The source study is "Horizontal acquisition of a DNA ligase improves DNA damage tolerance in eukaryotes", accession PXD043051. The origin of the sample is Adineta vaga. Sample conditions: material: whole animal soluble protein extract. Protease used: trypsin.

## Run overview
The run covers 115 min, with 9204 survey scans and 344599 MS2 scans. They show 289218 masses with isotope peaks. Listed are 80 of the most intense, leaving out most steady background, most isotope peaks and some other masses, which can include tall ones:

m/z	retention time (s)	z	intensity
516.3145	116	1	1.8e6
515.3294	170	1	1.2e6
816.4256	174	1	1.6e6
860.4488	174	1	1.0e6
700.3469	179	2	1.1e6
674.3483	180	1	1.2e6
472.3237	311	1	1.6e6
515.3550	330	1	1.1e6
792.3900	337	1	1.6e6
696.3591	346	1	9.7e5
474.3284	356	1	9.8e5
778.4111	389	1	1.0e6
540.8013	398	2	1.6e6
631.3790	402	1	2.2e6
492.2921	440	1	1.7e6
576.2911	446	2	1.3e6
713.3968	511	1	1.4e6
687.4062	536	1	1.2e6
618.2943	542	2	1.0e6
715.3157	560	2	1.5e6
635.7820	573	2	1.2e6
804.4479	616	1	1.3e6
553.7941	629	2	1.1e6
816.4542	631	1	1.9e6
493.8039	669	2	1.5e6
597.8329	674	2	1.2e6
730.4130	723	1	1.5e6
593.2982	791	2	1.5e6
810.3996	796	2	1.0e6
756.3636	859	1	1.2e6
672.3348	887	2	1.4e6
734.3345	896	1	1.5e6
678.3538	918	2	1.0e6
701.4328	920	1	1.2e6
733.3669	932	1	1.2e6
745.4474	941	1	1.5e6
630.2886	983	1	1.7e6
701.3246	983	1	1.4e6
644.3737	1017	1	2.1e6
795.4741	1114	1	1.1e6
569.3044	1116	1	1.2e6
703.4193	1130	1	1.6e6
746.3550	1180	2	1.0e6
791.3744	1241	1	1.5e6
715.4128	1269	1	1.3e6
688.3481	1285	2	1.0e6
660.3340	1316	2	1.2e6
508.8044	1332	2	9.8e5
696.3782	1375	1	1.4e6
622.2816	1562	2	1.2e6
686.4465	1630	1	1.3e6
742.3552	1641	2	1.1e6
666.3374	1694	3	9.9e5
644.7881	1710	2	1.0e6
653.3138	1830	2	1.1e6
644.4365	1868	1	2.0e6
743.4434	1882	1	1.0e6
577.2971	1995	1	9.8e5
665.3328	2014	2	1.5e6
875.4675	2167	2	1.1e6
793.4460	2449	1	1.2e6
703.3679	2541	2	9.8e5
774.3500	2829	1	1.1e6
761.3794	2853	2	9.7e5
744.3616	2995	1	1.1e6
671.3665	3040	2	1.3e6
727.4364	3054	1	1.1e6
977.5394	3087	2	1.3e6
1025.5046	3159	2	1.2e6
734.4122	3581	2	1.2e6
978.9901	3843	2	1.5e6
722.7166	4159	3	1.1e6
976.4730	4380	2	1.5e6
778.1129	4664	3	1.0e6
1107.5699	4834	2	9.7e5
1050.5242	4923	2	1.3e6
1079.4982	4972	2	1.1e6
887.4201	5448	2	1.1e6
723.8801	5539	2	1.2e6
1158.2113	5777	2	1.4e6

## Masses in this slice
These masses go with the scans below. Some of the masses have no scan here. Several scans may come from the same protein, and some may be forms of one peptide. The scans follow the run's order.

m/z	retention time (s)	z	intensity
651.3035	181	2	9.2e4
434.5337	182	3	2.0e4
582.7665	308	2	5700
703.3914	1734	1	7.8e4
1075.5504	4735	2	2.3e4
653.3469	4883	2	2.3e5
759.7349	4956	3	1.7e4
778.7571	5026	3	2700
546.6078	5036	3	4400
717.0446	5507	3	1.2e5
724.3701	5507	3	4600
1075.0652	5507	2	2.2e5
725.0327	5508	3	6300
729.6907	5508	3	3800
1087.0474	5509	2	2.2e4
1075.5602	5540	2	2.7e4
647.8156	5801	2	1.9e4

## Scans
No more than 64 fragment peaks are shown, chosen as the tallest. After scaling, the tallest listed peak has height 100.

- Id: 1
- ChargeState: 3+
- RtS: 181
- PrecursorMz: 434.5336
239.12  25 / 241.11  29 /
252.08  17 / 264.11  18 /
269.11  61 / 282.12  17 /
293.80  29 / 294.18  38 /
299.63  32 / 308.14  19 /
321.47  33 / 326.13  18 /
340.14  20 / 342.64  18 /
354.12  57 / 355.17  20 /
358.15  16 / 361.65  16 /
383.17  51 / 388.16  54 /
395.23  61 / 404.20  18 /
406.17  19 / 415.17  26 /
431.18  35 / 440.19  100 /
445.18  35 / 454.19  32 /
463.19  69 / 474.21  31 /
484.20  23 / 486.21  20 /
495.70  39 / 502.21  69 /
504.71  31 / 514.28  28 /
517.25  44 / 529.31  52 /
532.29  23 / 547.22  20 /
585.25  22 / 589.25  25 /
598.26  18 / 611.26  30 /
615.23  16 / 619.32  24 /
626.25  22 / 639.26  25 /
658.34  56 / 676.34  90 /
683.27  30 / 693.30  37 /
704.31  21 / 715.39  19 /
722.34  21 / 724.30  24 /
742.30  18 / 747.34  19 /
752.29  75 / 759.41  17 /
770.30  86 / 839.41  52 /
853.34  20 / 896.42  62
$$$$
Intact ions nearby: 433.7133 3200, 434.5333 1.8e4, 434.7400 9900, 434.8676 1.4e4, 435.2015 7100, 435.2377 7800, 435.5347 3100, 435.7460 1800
Assignments: {"294.18": "y_2", "395.23": "y_3", "532.29": "y_4", "619.32": "y_5", "676.34": "y_6", "839.41": "y_7", "896.42": "y_8", "517.25": "y_9++", "269.11": "b_2", "406.17": "b_3", "463.19": "b_4", "626.25": "b_5", "683.27": "b_6", "770.30": "b_7", "454.19": "b_8++", "504.71": "b_9++", "514.28": "y_4-H2O", "658.34": "y_6-H2O", "388.16": "b_3-H2O", "445.18": "b_4-H2O", "752.29": "b_7-H2O", "495.70": "b_9-H2O++", "241.11": "a_2", "598.26": "a_5", "239.12": "HT internal", "326.13": "MHG internal", "358.15": "HGY internal", "383.17": "GSHT internal", "415.17": "HGYG internal"}
Candidate peptides:
1. HMHGYGSHTFK: very strong
Protein: Catalase (EDS130_LOCUS14906, A0A814GUE2, Adineta ricciae)

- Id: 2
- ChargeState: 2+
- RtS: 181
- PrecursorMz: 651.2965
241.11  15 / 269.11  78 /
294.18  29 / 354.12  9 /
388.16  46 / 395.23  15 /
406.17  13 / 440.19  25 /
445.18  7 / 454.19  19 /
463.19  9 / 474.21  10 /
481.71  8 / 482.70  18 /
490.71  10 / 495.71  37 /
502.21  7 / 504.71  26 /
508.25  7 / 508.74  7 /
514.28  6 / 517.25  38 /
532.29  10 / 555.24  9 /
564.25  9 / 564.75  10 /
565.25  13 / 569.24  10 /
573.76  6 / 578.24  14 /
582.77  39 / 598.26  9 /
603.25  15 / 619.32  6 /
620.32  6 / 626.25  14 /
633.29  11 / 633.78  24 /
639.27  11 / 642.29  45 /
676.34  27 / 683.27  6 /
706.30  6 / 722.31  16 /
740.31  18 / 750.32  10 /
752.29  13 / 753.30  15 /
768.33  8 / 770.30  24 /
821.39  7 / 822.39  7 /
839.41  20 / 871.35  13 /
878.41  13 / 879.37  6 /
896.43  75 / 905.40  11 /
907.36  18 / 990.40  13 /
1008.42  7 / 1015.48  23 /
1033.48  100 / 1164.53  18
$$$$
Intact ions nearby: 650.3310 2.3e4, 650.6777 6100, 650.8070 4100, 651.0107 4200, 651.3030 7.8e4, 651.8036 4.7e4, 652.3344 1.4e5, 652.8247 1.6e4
Same neutral mass as scan 1, in a different charge state and at about the same time. Recurring here: scan 1's y_2, y_3, y_4, y_5, y_6, y_7, y_8 and y_9++.
Assignments: {"294.18": "y_2", "395.23": "y_3", "532.29": "y_4", "619.32": "y_5", "676.34": "y_6", "839.41": "y_7", "896.43": "y_8", "1033.48": "y_9", "517.25": "y_9++", "1164.53": "y_10", "582.77": "y_10++", "269.11": "b_2", "406.17": "b_3", "463.19": "b_4", "626.25": "b_5", "683.27": "b_6", "770.30": "b_7", "907.36": "b_8", "454.19": "b_8++", "1008.42": "b_9", "504.71": "b_9++", "578.24": "b_10++", "514.28": "y_4-H2O", "821.39": "y_7-H2O", "822.39": "y_7-NH3", "878.41": "y_8-H2O", "1015.48": "y_9-H2O", "508.25": "y_9-H2O++", "573.76": "y_10-H2O++", "388.16": "b_3-H2O", "445.18": "b_4-H2O", "752.29": "b_7-H2O", "990.40": "b_9-H2O", "495.71": "b_9-H2O++", "569.24": "b_10-H2O++", "241.11": "a_2", "598.26": "a_5", "879.37": "a_8", "642.29": "parent-H2O++"}
Candidate peptides:
1. HMHGYGSHTFK: very strong
Protein: Catalase (EDS130_LOCUS14906, A0A814GUE2, Adineta ricciae)

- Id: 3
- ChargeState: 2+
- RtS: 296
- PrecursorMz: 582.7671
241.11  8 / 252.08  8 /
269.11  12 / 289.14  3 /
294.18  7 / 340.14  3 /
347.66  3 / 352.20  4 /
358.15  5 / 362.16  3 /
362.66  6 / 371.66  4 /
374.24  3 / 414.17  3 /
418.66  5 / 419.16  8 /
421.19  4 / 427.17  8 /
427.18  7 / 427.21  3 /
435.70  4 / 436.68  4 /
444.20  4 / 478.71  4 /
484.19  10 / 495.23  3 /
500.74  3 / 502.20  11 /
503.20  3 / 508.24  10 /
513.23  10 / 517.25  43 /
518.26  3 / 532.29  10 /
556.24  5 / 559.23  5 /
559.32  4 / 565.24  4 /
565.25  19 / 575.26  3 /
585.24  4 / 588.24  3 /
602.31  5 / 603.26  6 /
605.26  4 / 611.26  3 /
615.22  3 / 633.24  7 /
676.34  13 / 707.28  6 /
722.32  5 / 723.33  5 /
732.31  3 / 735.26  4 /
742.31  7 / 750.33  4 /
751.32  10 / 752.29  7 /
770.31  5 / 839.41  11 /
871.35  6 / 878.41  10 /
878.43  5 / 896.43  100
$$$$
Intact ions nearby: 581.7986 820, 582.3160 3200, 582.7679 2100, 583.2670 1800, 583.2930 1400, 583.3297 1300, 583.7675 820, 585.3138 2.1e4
Against scan 2, this peptide measures about 137.06 Da lighter. Shared peaks include scan 2's y_2, y_4, y_6, y_7, y_8 and y_9++. Shifted by that mass: that scan's b_3 to 269.11 (b_2 here), b_7 to 633.24 (b_6 here), b_8 to 770.31 (b_7 here), b_9 to 871.35 (b_8 here).
Assignments: {"294.18": "y_2", "532.29": "y_4", "676.34": "y_6", "839.41": "y_7", "896.43": "y_8", "517.25": "y_9++", "269.11": "b_2", "633.24": "b_6", "770.31": "b_7", "871.35": "b_8", "878.41": "y_8-H2O", "508.24": "y_9-H2O++", "752.29": "b_7-H2O", "427.17": "b_8-H2O++", "241.11": "a_2", "742.31": "a_7", "358.15": "HGY internal"}
Candidate peptides:
1. MHGYGSHTFK: very strong
Protein: Catalase (EDS130_LOCUS14906, A0A814GUE2, Adineta ricciae)

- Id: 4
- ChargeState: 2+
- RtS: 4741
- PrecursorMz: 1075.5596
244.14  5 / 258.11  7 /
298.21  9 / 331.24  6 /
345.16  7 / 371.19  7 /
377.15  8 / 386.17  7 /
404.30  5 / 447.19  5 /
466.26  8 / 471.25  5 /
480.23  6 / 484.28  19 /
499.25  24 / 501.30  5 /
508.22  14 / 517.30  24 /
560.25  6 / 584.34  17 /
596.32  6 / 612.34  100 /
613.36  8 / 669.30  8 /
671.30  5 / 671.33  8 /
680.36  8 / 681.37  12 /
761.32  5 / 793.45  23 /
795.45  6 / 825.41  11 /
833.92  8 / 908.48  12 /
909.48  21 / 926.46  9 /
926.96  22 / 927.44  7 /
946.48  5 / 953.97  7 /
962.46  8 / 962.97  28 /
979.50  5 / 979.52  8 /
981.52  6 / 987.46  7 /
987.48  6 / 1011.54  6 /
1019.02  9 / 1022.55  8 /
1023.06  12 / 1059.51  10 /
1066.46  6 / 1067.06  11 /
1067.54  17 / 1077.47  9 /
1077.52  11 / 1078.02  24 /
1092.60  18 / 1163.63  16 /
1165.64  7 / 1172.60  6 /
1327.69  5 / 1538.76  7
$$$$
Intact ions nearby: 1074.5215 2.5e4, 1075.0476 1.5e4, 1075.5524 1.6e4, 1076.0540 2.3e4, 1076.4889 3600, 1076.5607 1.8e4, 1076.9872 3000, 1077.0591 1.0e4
Assignments: {"331.24": "y_3", "517.30": "y_5", "680.36": "y_6", "793.45": "y_7", "908.48": "y_8", "979.52": "y_9", "1092.60": "y_10", "1163.63": "y_11", "1538.76": "y_14", "833.92": "y_15++", "926.96": "y_17++", "962.46": "y_18++", "1019.02": "y_19++", "298.21": "b_3", "484.28": "b_5", "612.34": "b_6", "987.48": "b_9", "825.41": "y_15-NH3++", "953.97": "y_18-NH3++", "466.26": "b_5-H2O", "584.34": "a_6", "1067.06": "parent-NH3++", "258.11": "EQ internal", "371.19": "LAGE internal", "386.17": "AGEQ internal", "447.19": "PDYA internal"}
Candidate peptides:
1. ILAGEQPDYALADLYN[+0.9840]AIAK: strong
Protein: Catalase (EDS130_LOCUS14906, A0A814GUE2, Adineta ricciae)

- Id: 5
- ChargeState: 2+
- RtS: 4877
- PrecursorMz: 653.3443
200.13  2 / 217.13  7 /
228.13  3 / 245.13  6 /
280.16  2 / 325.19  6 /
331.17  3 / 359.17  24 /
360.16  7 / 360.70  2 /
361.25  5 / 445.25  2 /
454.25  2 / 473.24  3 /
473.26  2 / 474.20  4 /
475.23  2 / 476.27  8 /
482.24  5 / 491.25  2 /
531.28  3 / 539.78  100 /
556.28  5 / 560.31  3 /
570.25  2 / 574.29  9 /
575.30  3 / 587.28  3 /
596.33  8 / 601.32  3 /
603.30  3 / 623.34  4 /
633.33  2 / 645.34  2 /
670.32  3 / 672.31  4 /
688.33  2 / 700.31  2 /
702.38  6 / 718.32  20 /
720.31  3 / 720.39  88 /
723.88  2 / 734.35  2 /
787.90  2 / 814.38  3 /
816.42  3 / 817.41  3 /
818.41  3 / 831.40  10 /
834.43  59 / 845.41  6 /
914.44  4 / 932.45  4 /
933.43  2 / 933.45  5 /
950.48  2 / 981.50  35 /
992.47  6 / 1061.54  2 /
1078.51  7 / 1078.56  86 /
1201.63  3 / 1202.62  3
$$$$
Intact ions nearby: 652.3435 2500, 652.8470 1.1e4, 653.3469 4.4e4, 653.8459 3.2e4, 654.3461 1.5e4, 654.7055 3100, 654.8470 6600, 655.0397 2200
Assignments: {"361.25": "y_3", "476.27": "y_4", "623.34": "y_5", "720.39": "y_6", "360.70": "y_6++", "834.43": "y_7", "981.50": "y_8", "491.25": "y_8++", "1078.56": "y_9", "539.78": "y_9++", "596.33": "y_10++", "228.13": "b_2", "325.19": "b_3", "702.38": "y_6-H2O", "816.42": "y_7-H2O", "817.41": "y_7-NH3", "1061.54": "y_9-NH3", "454.25": "b_4-H2O", "217.13": "PF-CO internal", "245.13": "PF internal", "359.17": "PFN internal", "360.16": "PFD internal", "473.24": "PFDL internal", "474.20": "NPFD internal", "574.29": "PFDLT internal", "603.30": "PFNPF internal", "718.32": "PFNPFD internal"}
Candidate peptides:
1. NLPFNPFDLTK: very strong
Protein: Catalase (EDS130_LOCUS14906, A0A814GUE2, Adineta ricciae)

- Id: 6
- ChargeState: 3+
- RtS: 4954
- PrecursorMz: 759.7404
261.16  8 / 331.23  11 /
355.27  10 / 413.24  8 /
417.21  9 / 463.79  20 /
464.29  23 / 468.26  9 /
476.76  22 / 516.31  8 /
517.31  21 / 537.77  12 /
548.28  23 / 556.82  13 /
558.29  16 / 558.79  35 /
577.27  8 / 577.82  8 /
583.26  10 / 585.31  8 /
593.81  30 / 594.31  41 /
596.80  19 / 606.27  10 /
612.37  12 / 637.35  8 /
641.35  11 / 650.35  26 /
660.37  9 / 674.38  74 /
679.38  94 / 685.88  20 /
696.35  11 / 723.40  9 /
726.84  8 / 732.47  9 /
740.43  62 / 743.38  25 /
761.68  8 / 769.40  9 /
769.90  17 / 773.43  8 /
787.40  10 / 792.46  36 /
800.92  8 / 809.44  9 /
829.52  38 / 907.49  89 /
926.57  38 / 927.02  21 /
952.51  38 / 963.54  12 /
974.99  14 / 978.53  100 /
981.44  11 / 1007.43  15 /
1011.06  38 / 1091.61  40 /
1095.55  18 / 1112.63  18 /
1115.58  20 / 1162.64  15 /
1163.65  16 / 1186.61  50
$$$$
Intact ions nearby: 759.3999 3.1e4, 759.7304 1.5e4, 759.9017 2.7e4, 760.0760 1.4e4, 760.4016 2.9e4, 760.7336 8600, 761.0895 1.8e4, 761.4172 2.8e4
Assignments: {"331.23": "y_3", "516.31": "y_5", "679.38": "y_6", "792.46": "y_7", "907.49": "y_8", "978.53": "y_9", "1091.61": "y_10", "1162.64": "y_11", "769.40": "y_14++", "355.27": "b_3", "612.37": "b_6", "740.43": "b_7", "952.51": "b_9", "476.76": "b_9++", "1115.58": "b_10", "558.29": "b_10++", "1186.61": "b_11", "593.81": "b_11++", "650.35": "b_12++", "685.88": "b_13++", "743.38": "b_14++", "723.40": "b_7-NH3", "641.35": "b_12-H2O++", "413.24": "LADL internal", "1163.65": "y_11 13C"}
Candidate peptides:
1. KILAGEQPDYALADLYNAIAK: very strong
Protein: Catalase (EDS130_LOCUS14906, A0A814GUE2, Adineta ricciae)

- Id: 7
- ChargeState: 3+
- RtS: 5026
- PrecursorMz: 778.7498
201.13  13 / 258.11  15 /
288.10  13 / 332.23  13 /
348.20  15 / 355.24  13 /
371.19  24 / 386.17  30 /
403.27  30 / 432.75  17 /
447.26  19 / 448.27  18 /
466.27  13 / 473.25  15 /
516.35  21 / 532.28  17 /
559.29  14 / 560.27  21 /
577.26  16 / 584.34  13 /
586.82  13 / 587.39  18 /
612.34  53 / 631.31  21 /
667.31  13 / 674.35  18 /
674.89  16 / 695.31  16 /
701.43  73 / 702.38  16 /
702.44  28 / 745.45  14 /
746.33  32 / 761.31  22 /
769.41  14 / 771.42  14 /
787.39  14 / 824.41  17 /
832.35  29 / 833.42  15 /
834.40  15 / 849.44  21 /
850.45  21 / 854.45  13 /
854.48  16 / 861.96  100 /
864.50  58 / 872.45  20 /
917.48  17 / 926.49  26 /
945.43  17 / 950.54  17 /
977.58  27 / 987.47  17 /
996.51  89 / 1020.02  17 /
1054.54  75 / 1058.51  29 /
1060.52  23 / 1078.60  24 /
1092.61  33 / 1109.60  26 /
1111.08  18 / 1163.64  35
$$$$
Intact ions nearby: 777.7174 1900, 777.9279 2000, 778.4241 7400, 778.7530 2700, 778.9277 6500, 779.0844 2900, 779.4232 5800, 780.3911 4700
Relative to scan 4, the neutral mass is about 184.12 Da heavier. Shared peaks include scan 4's b_6 and b_9. Shifted by that mass: scan 4's y_5 to 701.43 (y_6 here), y_6 to 864.50 (y_7 here), y_7 to 977.58 (y_8 here), y_8 to 1092.61 (y_9 here), y_9 to 1163.64 (y_10 here).
Assignments: {"332.23": "y_2", "403.27": "y_3", "516.35": "y_4", "587.39": "y_5", "701.43": "y_6", "864.50": "y_7", "432.75": "y_7++", "977.58": "y_8", "1092.61": "y_9", "1163.64": "y_10", "861.96": "y_15++", "1054.54": "y_19++", "1111.08": "y_20++", "355.24": "b_4", "612.34": "b_6", "824.41": "b_8", "987.47": "b_9", "1058.51": "b_10", "917.48": "y_16-NH3++", "466.27": "b_5-H2O", "584.34": "a_6", "258.11": "EQ internal", "348.20": "YAL internal", "371.19": "LAGE internal", "386.17": "AGEQ internal", "560.27": "PDYAL internal", "631.31": "PDYALA internal"}
Candidate peptides:
1. ILAGEQPDYALADLYNAIAK[+57.0215]K: moderate
Protein: Catalase (EDS130_LOCUS14906, A0A814GUE2, Adineta ricciae), if the peptide is right

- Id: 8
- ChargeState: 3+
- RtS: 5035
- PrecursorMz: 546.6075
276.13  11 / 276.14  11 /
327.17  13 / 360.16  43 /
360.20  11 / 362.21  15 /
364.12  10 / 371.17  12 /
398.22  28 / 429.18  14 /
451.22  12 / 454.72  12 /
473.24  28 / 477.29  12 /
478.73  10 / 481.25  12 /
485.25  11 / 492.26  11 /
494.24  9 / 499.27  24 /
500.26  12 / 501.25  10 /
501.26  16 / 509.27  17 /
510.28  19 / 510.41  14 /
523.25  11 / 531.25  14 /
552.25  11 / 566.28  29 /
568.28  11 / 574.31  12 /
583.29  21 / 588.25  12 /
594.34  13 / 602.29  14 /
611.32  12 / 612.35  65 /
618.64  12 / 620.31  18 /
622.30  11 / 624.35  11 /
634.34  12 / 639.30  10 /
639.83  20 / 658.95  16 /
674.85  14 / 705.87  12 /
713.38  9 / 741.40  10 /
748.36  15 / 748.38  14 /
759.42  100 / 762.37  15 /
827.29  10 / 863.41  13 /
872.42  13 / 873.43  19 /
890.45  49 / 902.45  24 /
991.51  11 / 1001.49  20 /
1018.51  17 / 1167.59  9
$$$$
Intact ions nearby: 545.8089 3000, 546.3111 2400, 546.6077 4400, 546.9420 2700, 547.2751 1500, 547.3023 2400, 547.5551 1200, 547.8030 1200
Assignments: {"362.21": "y_3", "499.27": "y_4", "612.35": "y_5", "759.42": "y_6", "890.45": "y_7", "1018.51": "y_8", "583.29": "y_9++", "639.83": "y_10++", "713.38": "y_11++", "360.16": "b_3", "473.24": "b_4", "620.31": "b_5", "748.36": "b_6", "481.25": "y_4-H2O", "594.34": "y_5-H2O", "741.40": "y_6-H2O", "873.43": "y_7-NH3", "1001.49": "y_8-NH3", "501.25": "y_8-NH3++", "602.29": "b_5-H2O", "398.22": "FIH internal"}
Candidate peptides:
1. DPFLFQMFIHSQK: very strong
Protein: Catalase (EDS130_LOCUS14906, A0A814GUE2, Adineta ricciae)

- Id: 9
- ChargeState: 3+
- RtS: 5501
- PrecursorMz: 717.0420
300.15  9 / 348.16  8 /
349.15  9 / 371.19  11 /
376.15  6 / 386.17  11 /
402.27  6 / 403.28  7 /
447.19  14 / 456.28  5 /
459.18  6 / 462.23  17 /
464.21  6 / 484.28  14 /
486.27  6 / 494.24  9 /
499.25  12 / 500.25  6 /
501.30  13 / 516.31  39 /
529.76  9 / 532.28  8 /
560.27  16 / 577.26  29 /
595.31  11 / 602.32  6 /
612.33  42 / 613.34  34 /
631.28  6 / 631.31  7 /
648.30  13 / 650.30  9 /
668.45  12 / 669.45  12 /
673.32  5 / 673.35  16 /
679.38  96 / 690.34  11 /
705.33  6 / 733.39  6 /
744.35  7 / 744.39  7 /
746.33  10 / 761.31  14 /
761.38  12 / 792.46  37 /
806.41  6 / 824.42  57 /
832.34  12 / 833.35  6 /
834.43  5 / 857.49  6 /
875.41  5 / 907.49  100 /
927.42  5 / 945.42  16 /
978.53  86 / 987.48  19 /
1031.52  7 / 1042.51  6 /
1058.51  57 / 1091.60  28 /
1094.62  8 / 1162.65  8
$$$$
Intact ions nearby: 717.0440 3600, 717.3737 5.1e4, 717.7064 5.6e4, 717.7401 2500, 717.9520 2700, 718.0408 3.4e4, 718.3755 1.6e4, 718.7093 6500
Compared with scan 4, this peptide measures about 1.00 Da lighter. Shared peaks include scan 4's b_5, b_6 and b_9. Shifted by that mass: that scan's y_6 to 679.38, y_7 to 792.46, y_8 to 907.49, y_9 to 978.53, y_10 to 1091.60.
Assignments: {"402.27": "y_4", "516.31": "y_5", "679.38": "y_6", "792.46": "y_7", "907.49": "y_8", "978.53": "y_9", "1091.60": "y_10", "1162.65": "y_11", "484.28": "b_5", "612.33": "b_6", "824.42": "b_8", "987.48": "b_9", "1058.51": "b_10", "595.31": "b_6-NH3", "806.41": "b_8-H2O", "456.28": "a_5", "300.15": "LAD internal", "371.19": "LAGE internal", "386.17": "AGEQ internal", "447.19": "PDYA internal", "462.23": "LYNA internal", "560.27": "PDYAL internal", "631.31": "PDYALA internal"}
Candidate peptides:
1. ILAGEQPDYALADLYNAIAK: very strong
Protein: Catalase (EDS130_LOCUS14906, A0A814GUE2, Adineta ricciae)

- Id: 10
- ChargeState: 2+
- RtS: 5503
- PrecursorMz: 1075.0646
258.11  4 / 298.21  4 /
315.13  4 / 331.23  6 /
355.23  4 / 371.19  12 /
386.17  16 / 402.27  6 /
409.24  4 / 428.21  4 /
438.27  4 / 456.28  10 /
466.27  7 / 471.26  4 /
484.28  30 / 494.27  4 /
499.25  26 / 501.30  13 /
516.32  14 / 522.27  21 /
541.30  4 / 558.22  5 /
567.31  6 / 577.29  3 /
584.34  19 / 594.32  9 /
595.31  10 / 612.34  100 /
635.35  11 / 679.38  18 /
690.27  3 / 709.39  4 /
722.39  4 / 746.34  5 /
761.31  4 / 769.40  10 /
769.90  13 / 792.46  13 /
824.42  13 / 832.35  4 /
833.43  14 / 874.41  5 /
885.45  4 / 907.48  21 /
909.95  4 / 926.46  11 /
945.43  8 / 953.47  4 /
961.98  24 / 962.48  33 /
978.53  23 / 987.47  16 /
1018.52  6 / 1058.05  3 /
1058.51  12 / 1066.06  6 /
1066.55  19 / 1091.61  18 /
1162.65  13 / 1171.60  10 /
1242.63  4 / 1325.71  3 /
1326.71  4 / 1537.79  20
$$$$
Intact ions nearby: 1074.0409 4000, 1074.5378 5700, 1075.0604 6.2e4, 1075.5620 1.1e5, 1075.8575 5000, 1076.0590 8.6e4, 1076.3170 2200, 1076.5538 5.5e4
Same neutral mass as scan 9, at another charge and at about the same time. Recurring here: that scan's y_4, y_5, y_6, y_7, y_8, y_9, y_10 and y_11.
Assignments: {"331.23": "y_3", "402.27": "y_4", "516.32": "y_5", "679.38": "y_6", "792.46": "y_7", "907.48": "y_8", "978.53": "y_9", "1091.61": "y_10", "1162.65": "y_11", "1325.71": "y_12", "1537.79": "y_14", "769.40": "y_14++", "833.43": "y_15++", "926.46": "y_17++", "961.98": "y_18++", "1018.52": "y_19++", "298.21": "b_3", "355.23": "b_4", "484.28": "b_5", "612.34": "b_6", "709.39": "b_7", "824.42": "b_8", "987.47": "b_9", "1058.51": "b_10", "1171.60": "b_11", "1242.63": "b_12", "953.47": "y_18-NH3++", "466.27": "b_5-H2O", "594.32": "b_6-H2O", "595.31": "b_6-NH3", "456.28": "a_5", "584.34": "a_6", "1066.06": "parent-H2O++", "1066.55": "parent-NH3++", "258.11": "EQ internal", "315.13": "GEQ internal", "371.19": "LAGE internal", "386.17": "AGEQ internal", "769.90": "y_14++ 13C", "962.48": "y_18++ 13C", "1326.71": "y_12 13C"}
Candidate peptides:
1. ILAGEQPDYALADLYNAIAK: very strong
Protein: Catalase (EDS130_LOCUS14906, A0A814GUE2, Adineta ricciae)
Probably co-isolated: GLDHVISYSVVDSLLEFEK [z=2] - b_5 522.27, b_6 635.35, b_7 722.39, b_8 885.45

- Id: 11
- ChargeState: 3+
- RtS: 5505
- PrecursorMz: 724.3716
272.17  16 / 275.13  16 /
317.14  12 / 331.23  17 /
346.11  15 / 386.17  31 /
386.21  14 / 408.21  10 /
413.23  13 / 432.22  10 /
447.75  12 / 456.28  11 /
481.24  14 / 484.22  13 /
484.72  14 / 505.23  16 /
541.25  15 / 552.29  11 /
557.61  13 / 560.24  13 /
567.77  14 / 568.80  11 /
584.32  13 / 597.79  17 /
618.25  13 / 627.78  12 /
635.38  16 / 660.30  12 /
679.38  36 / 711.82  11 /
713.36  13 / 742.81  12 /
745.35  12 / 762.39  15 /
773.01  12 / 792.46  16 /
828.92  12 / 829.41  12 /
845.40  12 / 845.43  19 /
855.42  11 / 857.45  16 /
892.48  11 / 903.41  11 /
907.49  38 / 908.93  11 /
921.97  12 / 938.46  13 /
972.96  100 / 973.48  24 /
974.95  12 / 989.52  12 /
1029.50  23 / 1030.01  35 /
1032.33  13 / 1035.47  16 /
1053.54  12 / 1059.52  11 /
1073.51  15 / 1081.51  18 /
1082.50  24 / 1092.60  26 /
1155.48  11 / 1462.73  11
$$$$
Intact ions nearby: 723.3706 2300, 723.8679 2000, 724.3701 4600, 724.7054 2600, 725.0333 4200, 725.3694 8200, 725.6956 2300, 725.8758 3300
Assignments: {"331.23": "y_3", "679.38": "y_6", "792.46": "y_7", "907.49": "y_8", "1462.73": "y_13", "908.93": "y_16++", "972.96": "y_18++", "1029.50": "y_19++", "1030.01": "y_19++ 13C"}
Candidate peptides:
1. ILAGEQPDYALADLYNAIAK plus a sodium ion in place of a proton (+21.982 Da), site not determined: weak
Protein: Catalase (EDS130_LOCUS14906, A0A814GUE2, Adineta ricciae), if the peptide is right

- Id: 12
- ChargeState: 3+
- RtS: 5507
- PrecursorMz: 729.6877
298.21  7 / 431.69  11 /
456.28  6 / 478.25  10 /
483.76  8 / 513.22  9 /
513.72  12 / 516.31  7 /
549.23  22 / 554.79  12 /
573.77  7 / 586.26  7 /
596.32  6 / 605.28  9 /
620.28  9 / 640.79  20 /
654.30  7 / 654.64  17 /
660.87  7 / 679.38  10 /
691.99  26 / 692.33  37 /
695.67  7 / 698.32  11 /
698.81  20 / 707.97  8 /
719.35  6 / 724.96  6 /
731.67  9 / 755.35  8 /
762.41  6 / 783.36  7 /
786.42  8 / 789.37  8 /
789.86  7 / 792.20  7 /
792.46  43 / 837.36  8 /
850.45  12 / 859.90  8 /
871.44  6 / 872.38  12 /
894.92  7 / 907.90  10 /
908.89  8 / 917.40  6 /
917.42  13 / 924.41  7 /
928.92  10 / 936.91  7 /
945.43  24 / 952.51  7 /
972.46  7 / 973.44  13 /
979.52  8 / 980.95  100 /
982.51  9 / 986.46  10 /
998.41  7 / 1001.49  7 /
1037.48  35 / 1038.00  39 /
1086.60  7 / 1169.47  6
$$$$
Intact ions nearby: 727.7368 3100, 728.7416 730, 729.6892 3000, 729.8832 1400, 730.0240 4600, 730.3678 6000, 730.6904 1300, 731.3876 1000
Assignments: {"516.31": "y_5", "679.38": "y_6", "792.46": "y_7", "945.43": "y_17++", "980.95": "y_18++", "654.30": "y_18+++", "1037.48": "y_19++", "691.99": "y_19+++", "298.21": "b_3", "907.90": "y_16-H2O++", "936.91": "y_17-NH3++", "692.33": "y_19+++ 13C"}
Candidate peptides:
1. ILAGEQPDYALADLYNAIAK plus a calcium ion in place of two protons (+37.947 Da), site not determined: weak
Protein: Catalase (EDS130_LOCUS14906, A0A814GUE2, Adineta ricciae), if the peptide is right

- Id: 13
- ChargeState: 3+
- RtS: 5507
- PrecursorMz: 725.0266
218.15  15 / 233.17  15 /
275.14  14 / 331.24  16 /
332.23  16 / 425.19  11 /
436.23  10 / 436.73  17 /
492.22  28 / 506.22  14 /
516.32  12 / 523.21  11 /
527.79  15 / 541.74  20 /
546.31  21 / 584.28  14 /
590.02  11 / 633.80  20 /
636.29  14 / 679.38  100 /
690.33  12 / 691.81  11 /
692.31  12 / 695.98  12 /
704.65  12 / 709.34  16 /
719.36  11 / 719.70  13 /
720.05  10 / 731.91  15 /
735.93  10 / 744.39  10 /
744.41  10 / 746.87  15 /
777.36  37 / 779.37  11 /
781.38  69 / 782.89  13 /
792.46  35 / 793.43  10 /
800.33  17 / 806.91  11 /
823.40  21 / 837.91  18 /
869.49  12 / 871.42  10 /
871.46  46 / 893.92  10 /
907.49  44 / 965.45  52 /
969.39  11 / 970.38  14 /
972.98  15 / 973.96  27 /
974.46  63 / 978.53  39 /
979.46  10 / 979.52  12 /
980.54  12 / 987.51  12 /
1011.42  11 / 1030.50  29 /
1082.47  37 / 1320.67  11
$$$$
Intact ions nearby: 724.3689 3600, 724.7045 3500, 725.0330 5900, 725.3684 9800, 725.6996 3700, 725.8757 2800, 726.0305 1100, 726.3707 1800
Relative to scan 10, the neutral mass is about 23.94 Da heavier. Recurring here: that scan's y_3, y_5, y_6, y_7, y_8 and y_9. Moved by the same mass, divided by the ion's charge: that scan's b_10 to 1082.47, y_14++ to 781.38, y_18++ to 973.96, y_19++ to 1030.50.
Assignments: {"218.15": "y_2", "331.24": "y_3", "516.32": "y_5", "679.38": "y_6", "792.46": "y_7", "907.49": "y_8", "978.53": "y_9", "546.31": "y_10++", "781.38": "y_14++", "973.96": "y_18++", "1030.50": "y_19++", "1082.47": "b_10", "965.45": "y_18-NH3++", "719.36": "parent-NH3+++"}
Candidate peptides:
1. ILAGEQPDYALADLYNAIAK + an aluminium ion in place of three protons (+23.958 Da) (site open): strong
Protein: Catalase (EDS130_LOCUS14906, A0A814GUE2, Adineta ricciae)

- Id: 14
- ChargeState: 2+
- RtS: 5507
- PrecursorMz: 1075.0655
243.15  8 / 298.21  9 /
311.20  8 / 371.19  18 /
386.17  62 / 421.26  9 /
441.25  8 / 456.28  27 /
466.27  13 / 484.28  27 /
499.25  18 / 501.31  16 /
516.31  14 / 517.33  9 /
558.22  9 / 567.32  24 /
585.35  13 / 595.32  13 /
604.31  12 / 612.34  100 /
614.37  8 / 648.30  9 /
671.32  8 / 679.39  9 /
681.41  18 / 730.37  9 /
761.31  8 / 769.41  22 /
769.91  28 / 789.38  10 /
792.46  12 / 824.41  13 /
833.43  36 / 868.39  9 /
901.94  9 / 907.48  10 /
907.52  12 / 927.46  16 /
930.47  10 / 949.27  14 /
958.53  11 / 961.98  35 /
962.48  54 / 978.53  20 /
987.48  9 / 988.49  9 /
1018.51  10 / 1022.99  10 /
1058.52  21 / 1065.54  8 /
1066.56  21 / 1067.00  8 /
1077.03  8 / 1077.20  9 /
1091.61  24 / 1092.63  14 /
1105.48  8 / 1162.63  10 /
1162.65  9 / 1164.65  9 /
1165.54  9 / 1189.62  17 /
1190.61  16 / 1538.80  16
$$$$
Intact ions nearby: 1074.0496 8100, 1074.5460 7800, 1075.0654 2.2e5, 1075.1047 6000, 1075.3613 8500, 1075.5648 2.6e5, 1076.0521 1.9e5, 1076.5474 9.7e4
The same precursor as scan 10 and at about the same time. Shared peaks include scan 10's y_8, y_9, y_10, y_11, y_14++, y_15++, y_18++ and y_19++.
Assignments: {"516.31": "y_5", "679.39": "y_6", "792.46": "y_7", "907.48": "y_8", "978.53": "y_9", "1091.61": "y_10", "1162.65": "y_11", "769.41": "y_14++", "833.43": "y_15++", "961.98": "y_18++", "1018.51": "y_19++", "298.21": "b_3", "484.28": "b_5", "612.34": "b_6", "824.41": "b_8", "987.48": "b_9", "1058.52": "b_10", "466.27": "b_5-H2O", "595.32": "b_6-NH3", "456.28": "a_5", "1066.56": "parent-NH3++", "371.19": "LAGE internal", "386.17": "AGEQ internal", "769.91": "y_14++ 13C", "962.48": "y_18++ 13C", "988.49": "b_9 13C"}
Candidate peptides:
1. ILAGEQPDYALADLYNAIAK: very strong
Protein: Catalase (EDS130_LOCUS14906, A0A814GUE2, Adineta ricciae)

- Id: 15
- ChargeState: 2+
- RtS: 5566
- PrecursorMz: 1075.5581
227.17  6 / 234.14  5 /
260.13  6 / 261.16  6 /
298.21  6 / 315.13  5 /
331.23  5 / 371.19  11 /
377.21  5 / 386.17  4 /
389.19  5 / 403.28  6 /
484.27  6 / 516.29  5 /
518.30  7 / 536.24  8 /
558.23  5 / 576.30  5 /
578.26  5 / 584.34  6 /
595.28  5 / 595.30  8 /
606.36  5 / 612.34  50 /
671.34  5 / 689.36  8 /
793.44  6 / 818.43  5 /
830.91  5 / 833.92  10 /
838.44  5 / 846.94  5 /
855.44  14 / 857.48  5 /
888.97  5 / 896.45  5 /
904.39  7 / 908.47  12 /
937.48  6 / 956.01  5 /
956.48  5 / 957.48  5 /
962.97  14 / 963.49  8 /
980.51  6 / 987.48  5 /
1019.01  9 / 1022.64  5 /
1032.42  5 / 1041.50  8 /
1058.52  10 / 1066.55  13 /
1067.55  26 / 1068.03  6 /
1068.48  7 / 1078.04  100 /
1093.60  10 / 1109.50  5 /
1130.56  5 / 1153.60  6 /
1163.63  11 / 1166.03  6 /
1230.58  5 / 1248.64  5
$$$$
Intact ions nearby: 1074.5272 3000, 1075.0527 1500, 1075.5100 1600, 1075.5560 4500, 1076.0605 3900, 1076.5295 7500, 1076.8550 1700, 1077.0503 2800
Assignments: {"331.23": "y_3", "793.44": "y_7", "908.47": "y_8", "1163.63": "y_11", "833.92": "y_15++", "1019.01": "y_19++", "227.17": "b_2", "298.21": "b_3", "484.27": "b_5", "612.34": "b_6", "987.48": "b_9", "1058.52": "b_10", "595.30": "b_6-NH3", "1041.50": "b_10-NH3", "1153.60": "b_11-H2O", "584.34": "a_6", "1066.55": "parent-H2O++", "315.13": "GEQ internal", "371.19": "LAGE internal"}
Candidate peptides:
1. ILAGEQPDYALADLYN[+0.9840]AIAK: weak
Protein: Catalase (EDS130_LOCUS14906, A0A814GUE2, Adineta ricciae), if the peptide is right

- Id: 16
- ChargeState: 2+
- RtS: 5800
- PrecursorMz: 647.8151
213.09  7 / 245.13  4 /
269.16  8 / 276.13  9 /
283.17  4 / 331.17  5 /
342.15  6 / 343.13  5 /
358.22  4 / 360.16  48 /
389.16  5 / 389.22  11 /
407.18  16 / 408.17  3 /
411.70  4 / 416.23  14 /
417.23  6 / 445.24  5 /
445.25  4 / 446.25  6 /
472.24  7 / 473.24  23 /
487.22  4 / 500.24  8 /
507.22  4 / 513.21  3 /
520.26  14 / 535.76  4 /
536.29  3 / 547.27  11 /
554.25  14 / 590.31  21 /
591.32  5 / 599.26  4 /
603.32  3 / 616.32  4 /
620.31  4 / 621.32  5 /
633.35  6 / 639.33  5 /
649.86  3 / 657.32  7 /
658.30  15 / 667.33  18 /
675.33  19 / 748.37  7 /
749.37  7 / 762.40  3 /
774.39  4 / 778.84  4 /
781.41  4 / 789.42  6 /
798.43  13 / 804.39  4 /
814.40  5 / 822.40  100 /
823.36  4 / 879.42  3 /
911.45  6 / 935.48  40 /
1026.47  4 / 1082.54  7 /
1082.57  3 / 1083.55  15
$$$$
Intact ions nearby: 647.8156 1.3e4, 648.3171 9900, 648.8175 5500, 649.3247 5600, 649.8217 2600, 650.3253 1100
Compared with scan 8, the neutral mass is about 343.19 Da lighter. Shared peaks include that scan's b_3, b_4, b_5 and b_6. Moved by the same mass, divided by the ion's charge: that scan's y_5 to 269.16 (y_2 here), y_6 to 416.23 (y_3 here), y_7 to 547.27 (y_4 here), y_8 to 675.33 (y_5 here), y_9++ to 411.70 (y_6++ here).
Assignments: {"269.16": "y_2", "416.23": "y_3", "547.27": "y_4", "675.33": "y_5", "822.40": "y_6", "411.70": "y_6++", "935.48": "y_7", "1082.54": "y_8", "590.31": "y_9++", "213.09": "b_2", "360.16": "b_3", "473.24": "b_4", "620.31": "b_5", "748.37": "b_6", "879.42": "b_7", "1026.47": "b_8", "658.30": "y_5-NH3", "342.15": "b_3-H2O", "245.13": "PF internal", "276.13": "FQ internal", "358.22": "PFL internal", "389.22": "LFQ internal", "407.18": "FQM internal", "520.26": "LFQM internal", "536.29": "FLFQ internal", "554.25": "FQMF internal"}
Candidate peptides:
1. DPFLFQMFIH: very strong
Protein: Catalase (EDS130_LOCUS14906, A0A814GUE2, Adineta ricciae)

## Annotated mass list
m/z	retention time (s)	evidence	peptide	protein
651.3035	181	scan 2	HMHGYGSHTFK	Catalase (A0A814GUE2)
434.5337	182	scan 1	HMHGYGSHTFK	Catalase (A0A814GUE2)
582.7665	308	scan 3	MHGYGSHTFK	Catalase (A0A814GUE2)
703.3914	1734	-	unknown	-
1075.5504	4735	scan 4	ILAGEQPDYALADLYN[+0.9840]AIAK	Catalase (A0A814GUE2)
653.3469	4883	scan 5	NLPFNPFDLTK	Catalase (A0A814GUE2)
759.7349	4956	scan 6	KILAGEQPDYALADLYNAIAK	Catalase (A0A814GUE2)
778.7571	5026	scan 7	ILAGEQPDYALADLYNAIAK[+57.0215]K (uncertain)	Catalase (A0A814GUE2), if the peptide is right
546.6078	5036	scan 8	DPFLFQMFIHSQK	Catalase (A0A814GUE2)
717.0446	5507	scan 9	ILAGEQPDYALADLYNAIAK	Catalase (A0A814GUE2)
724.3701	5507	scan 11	ILAGEQPDYALADLYNAIAK with a sodium ion in place of a proton (+21.982 Da); the site is not settled (only a guess)	Catalase (A0A814GUE2), if the peptide is right
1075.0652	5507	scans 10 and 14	ILAGEQPDYALADLYNAIAK	Catalase (A0A814GUE2)
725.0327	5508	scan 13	ILAGEQPDYALADLYNAIAK, carrying an aluminium ion in place of three protons (+23.958 Da) at an undetermined site	Catalase (A0A814GUE2)
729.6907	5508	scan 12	ILAGEQPDYALADLYNAIAK and a calcium ion in place of two protons (+37.947 Da), position not fixed by the fragments (only a guess)	Catalase (A0A814GUE2), if the peptide is right
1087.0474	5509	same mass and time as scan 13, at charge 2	ILAGEQPDYALADLYNAIAK plus an aluminium ion in place of three protons (+23.958 Da), site not determined	Catalase (A0A814GUE2)
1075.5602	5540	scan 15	ILAGEQPDYALADLYN[+0.9840]AIAK (only a guess)	Catalase (A0A814GUE2), if the peptide is right
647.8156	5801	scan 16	DPFLFQMFIH	Catalase (A0A814GUE2)

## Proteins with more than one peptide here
- Scans 1, 2, 3, 4, 5, 6, 8, 9, 10, 13, 14 and 16: 7 peptides of Catalase (EDS130_LOCUS14906, A0A814GUE2, Adineta ricciae). These scans cover residues 172-184, 226-236, 266-286 and 306-316 of its 536 residues. Scans 7, 11, 12 and 15 may belong here too.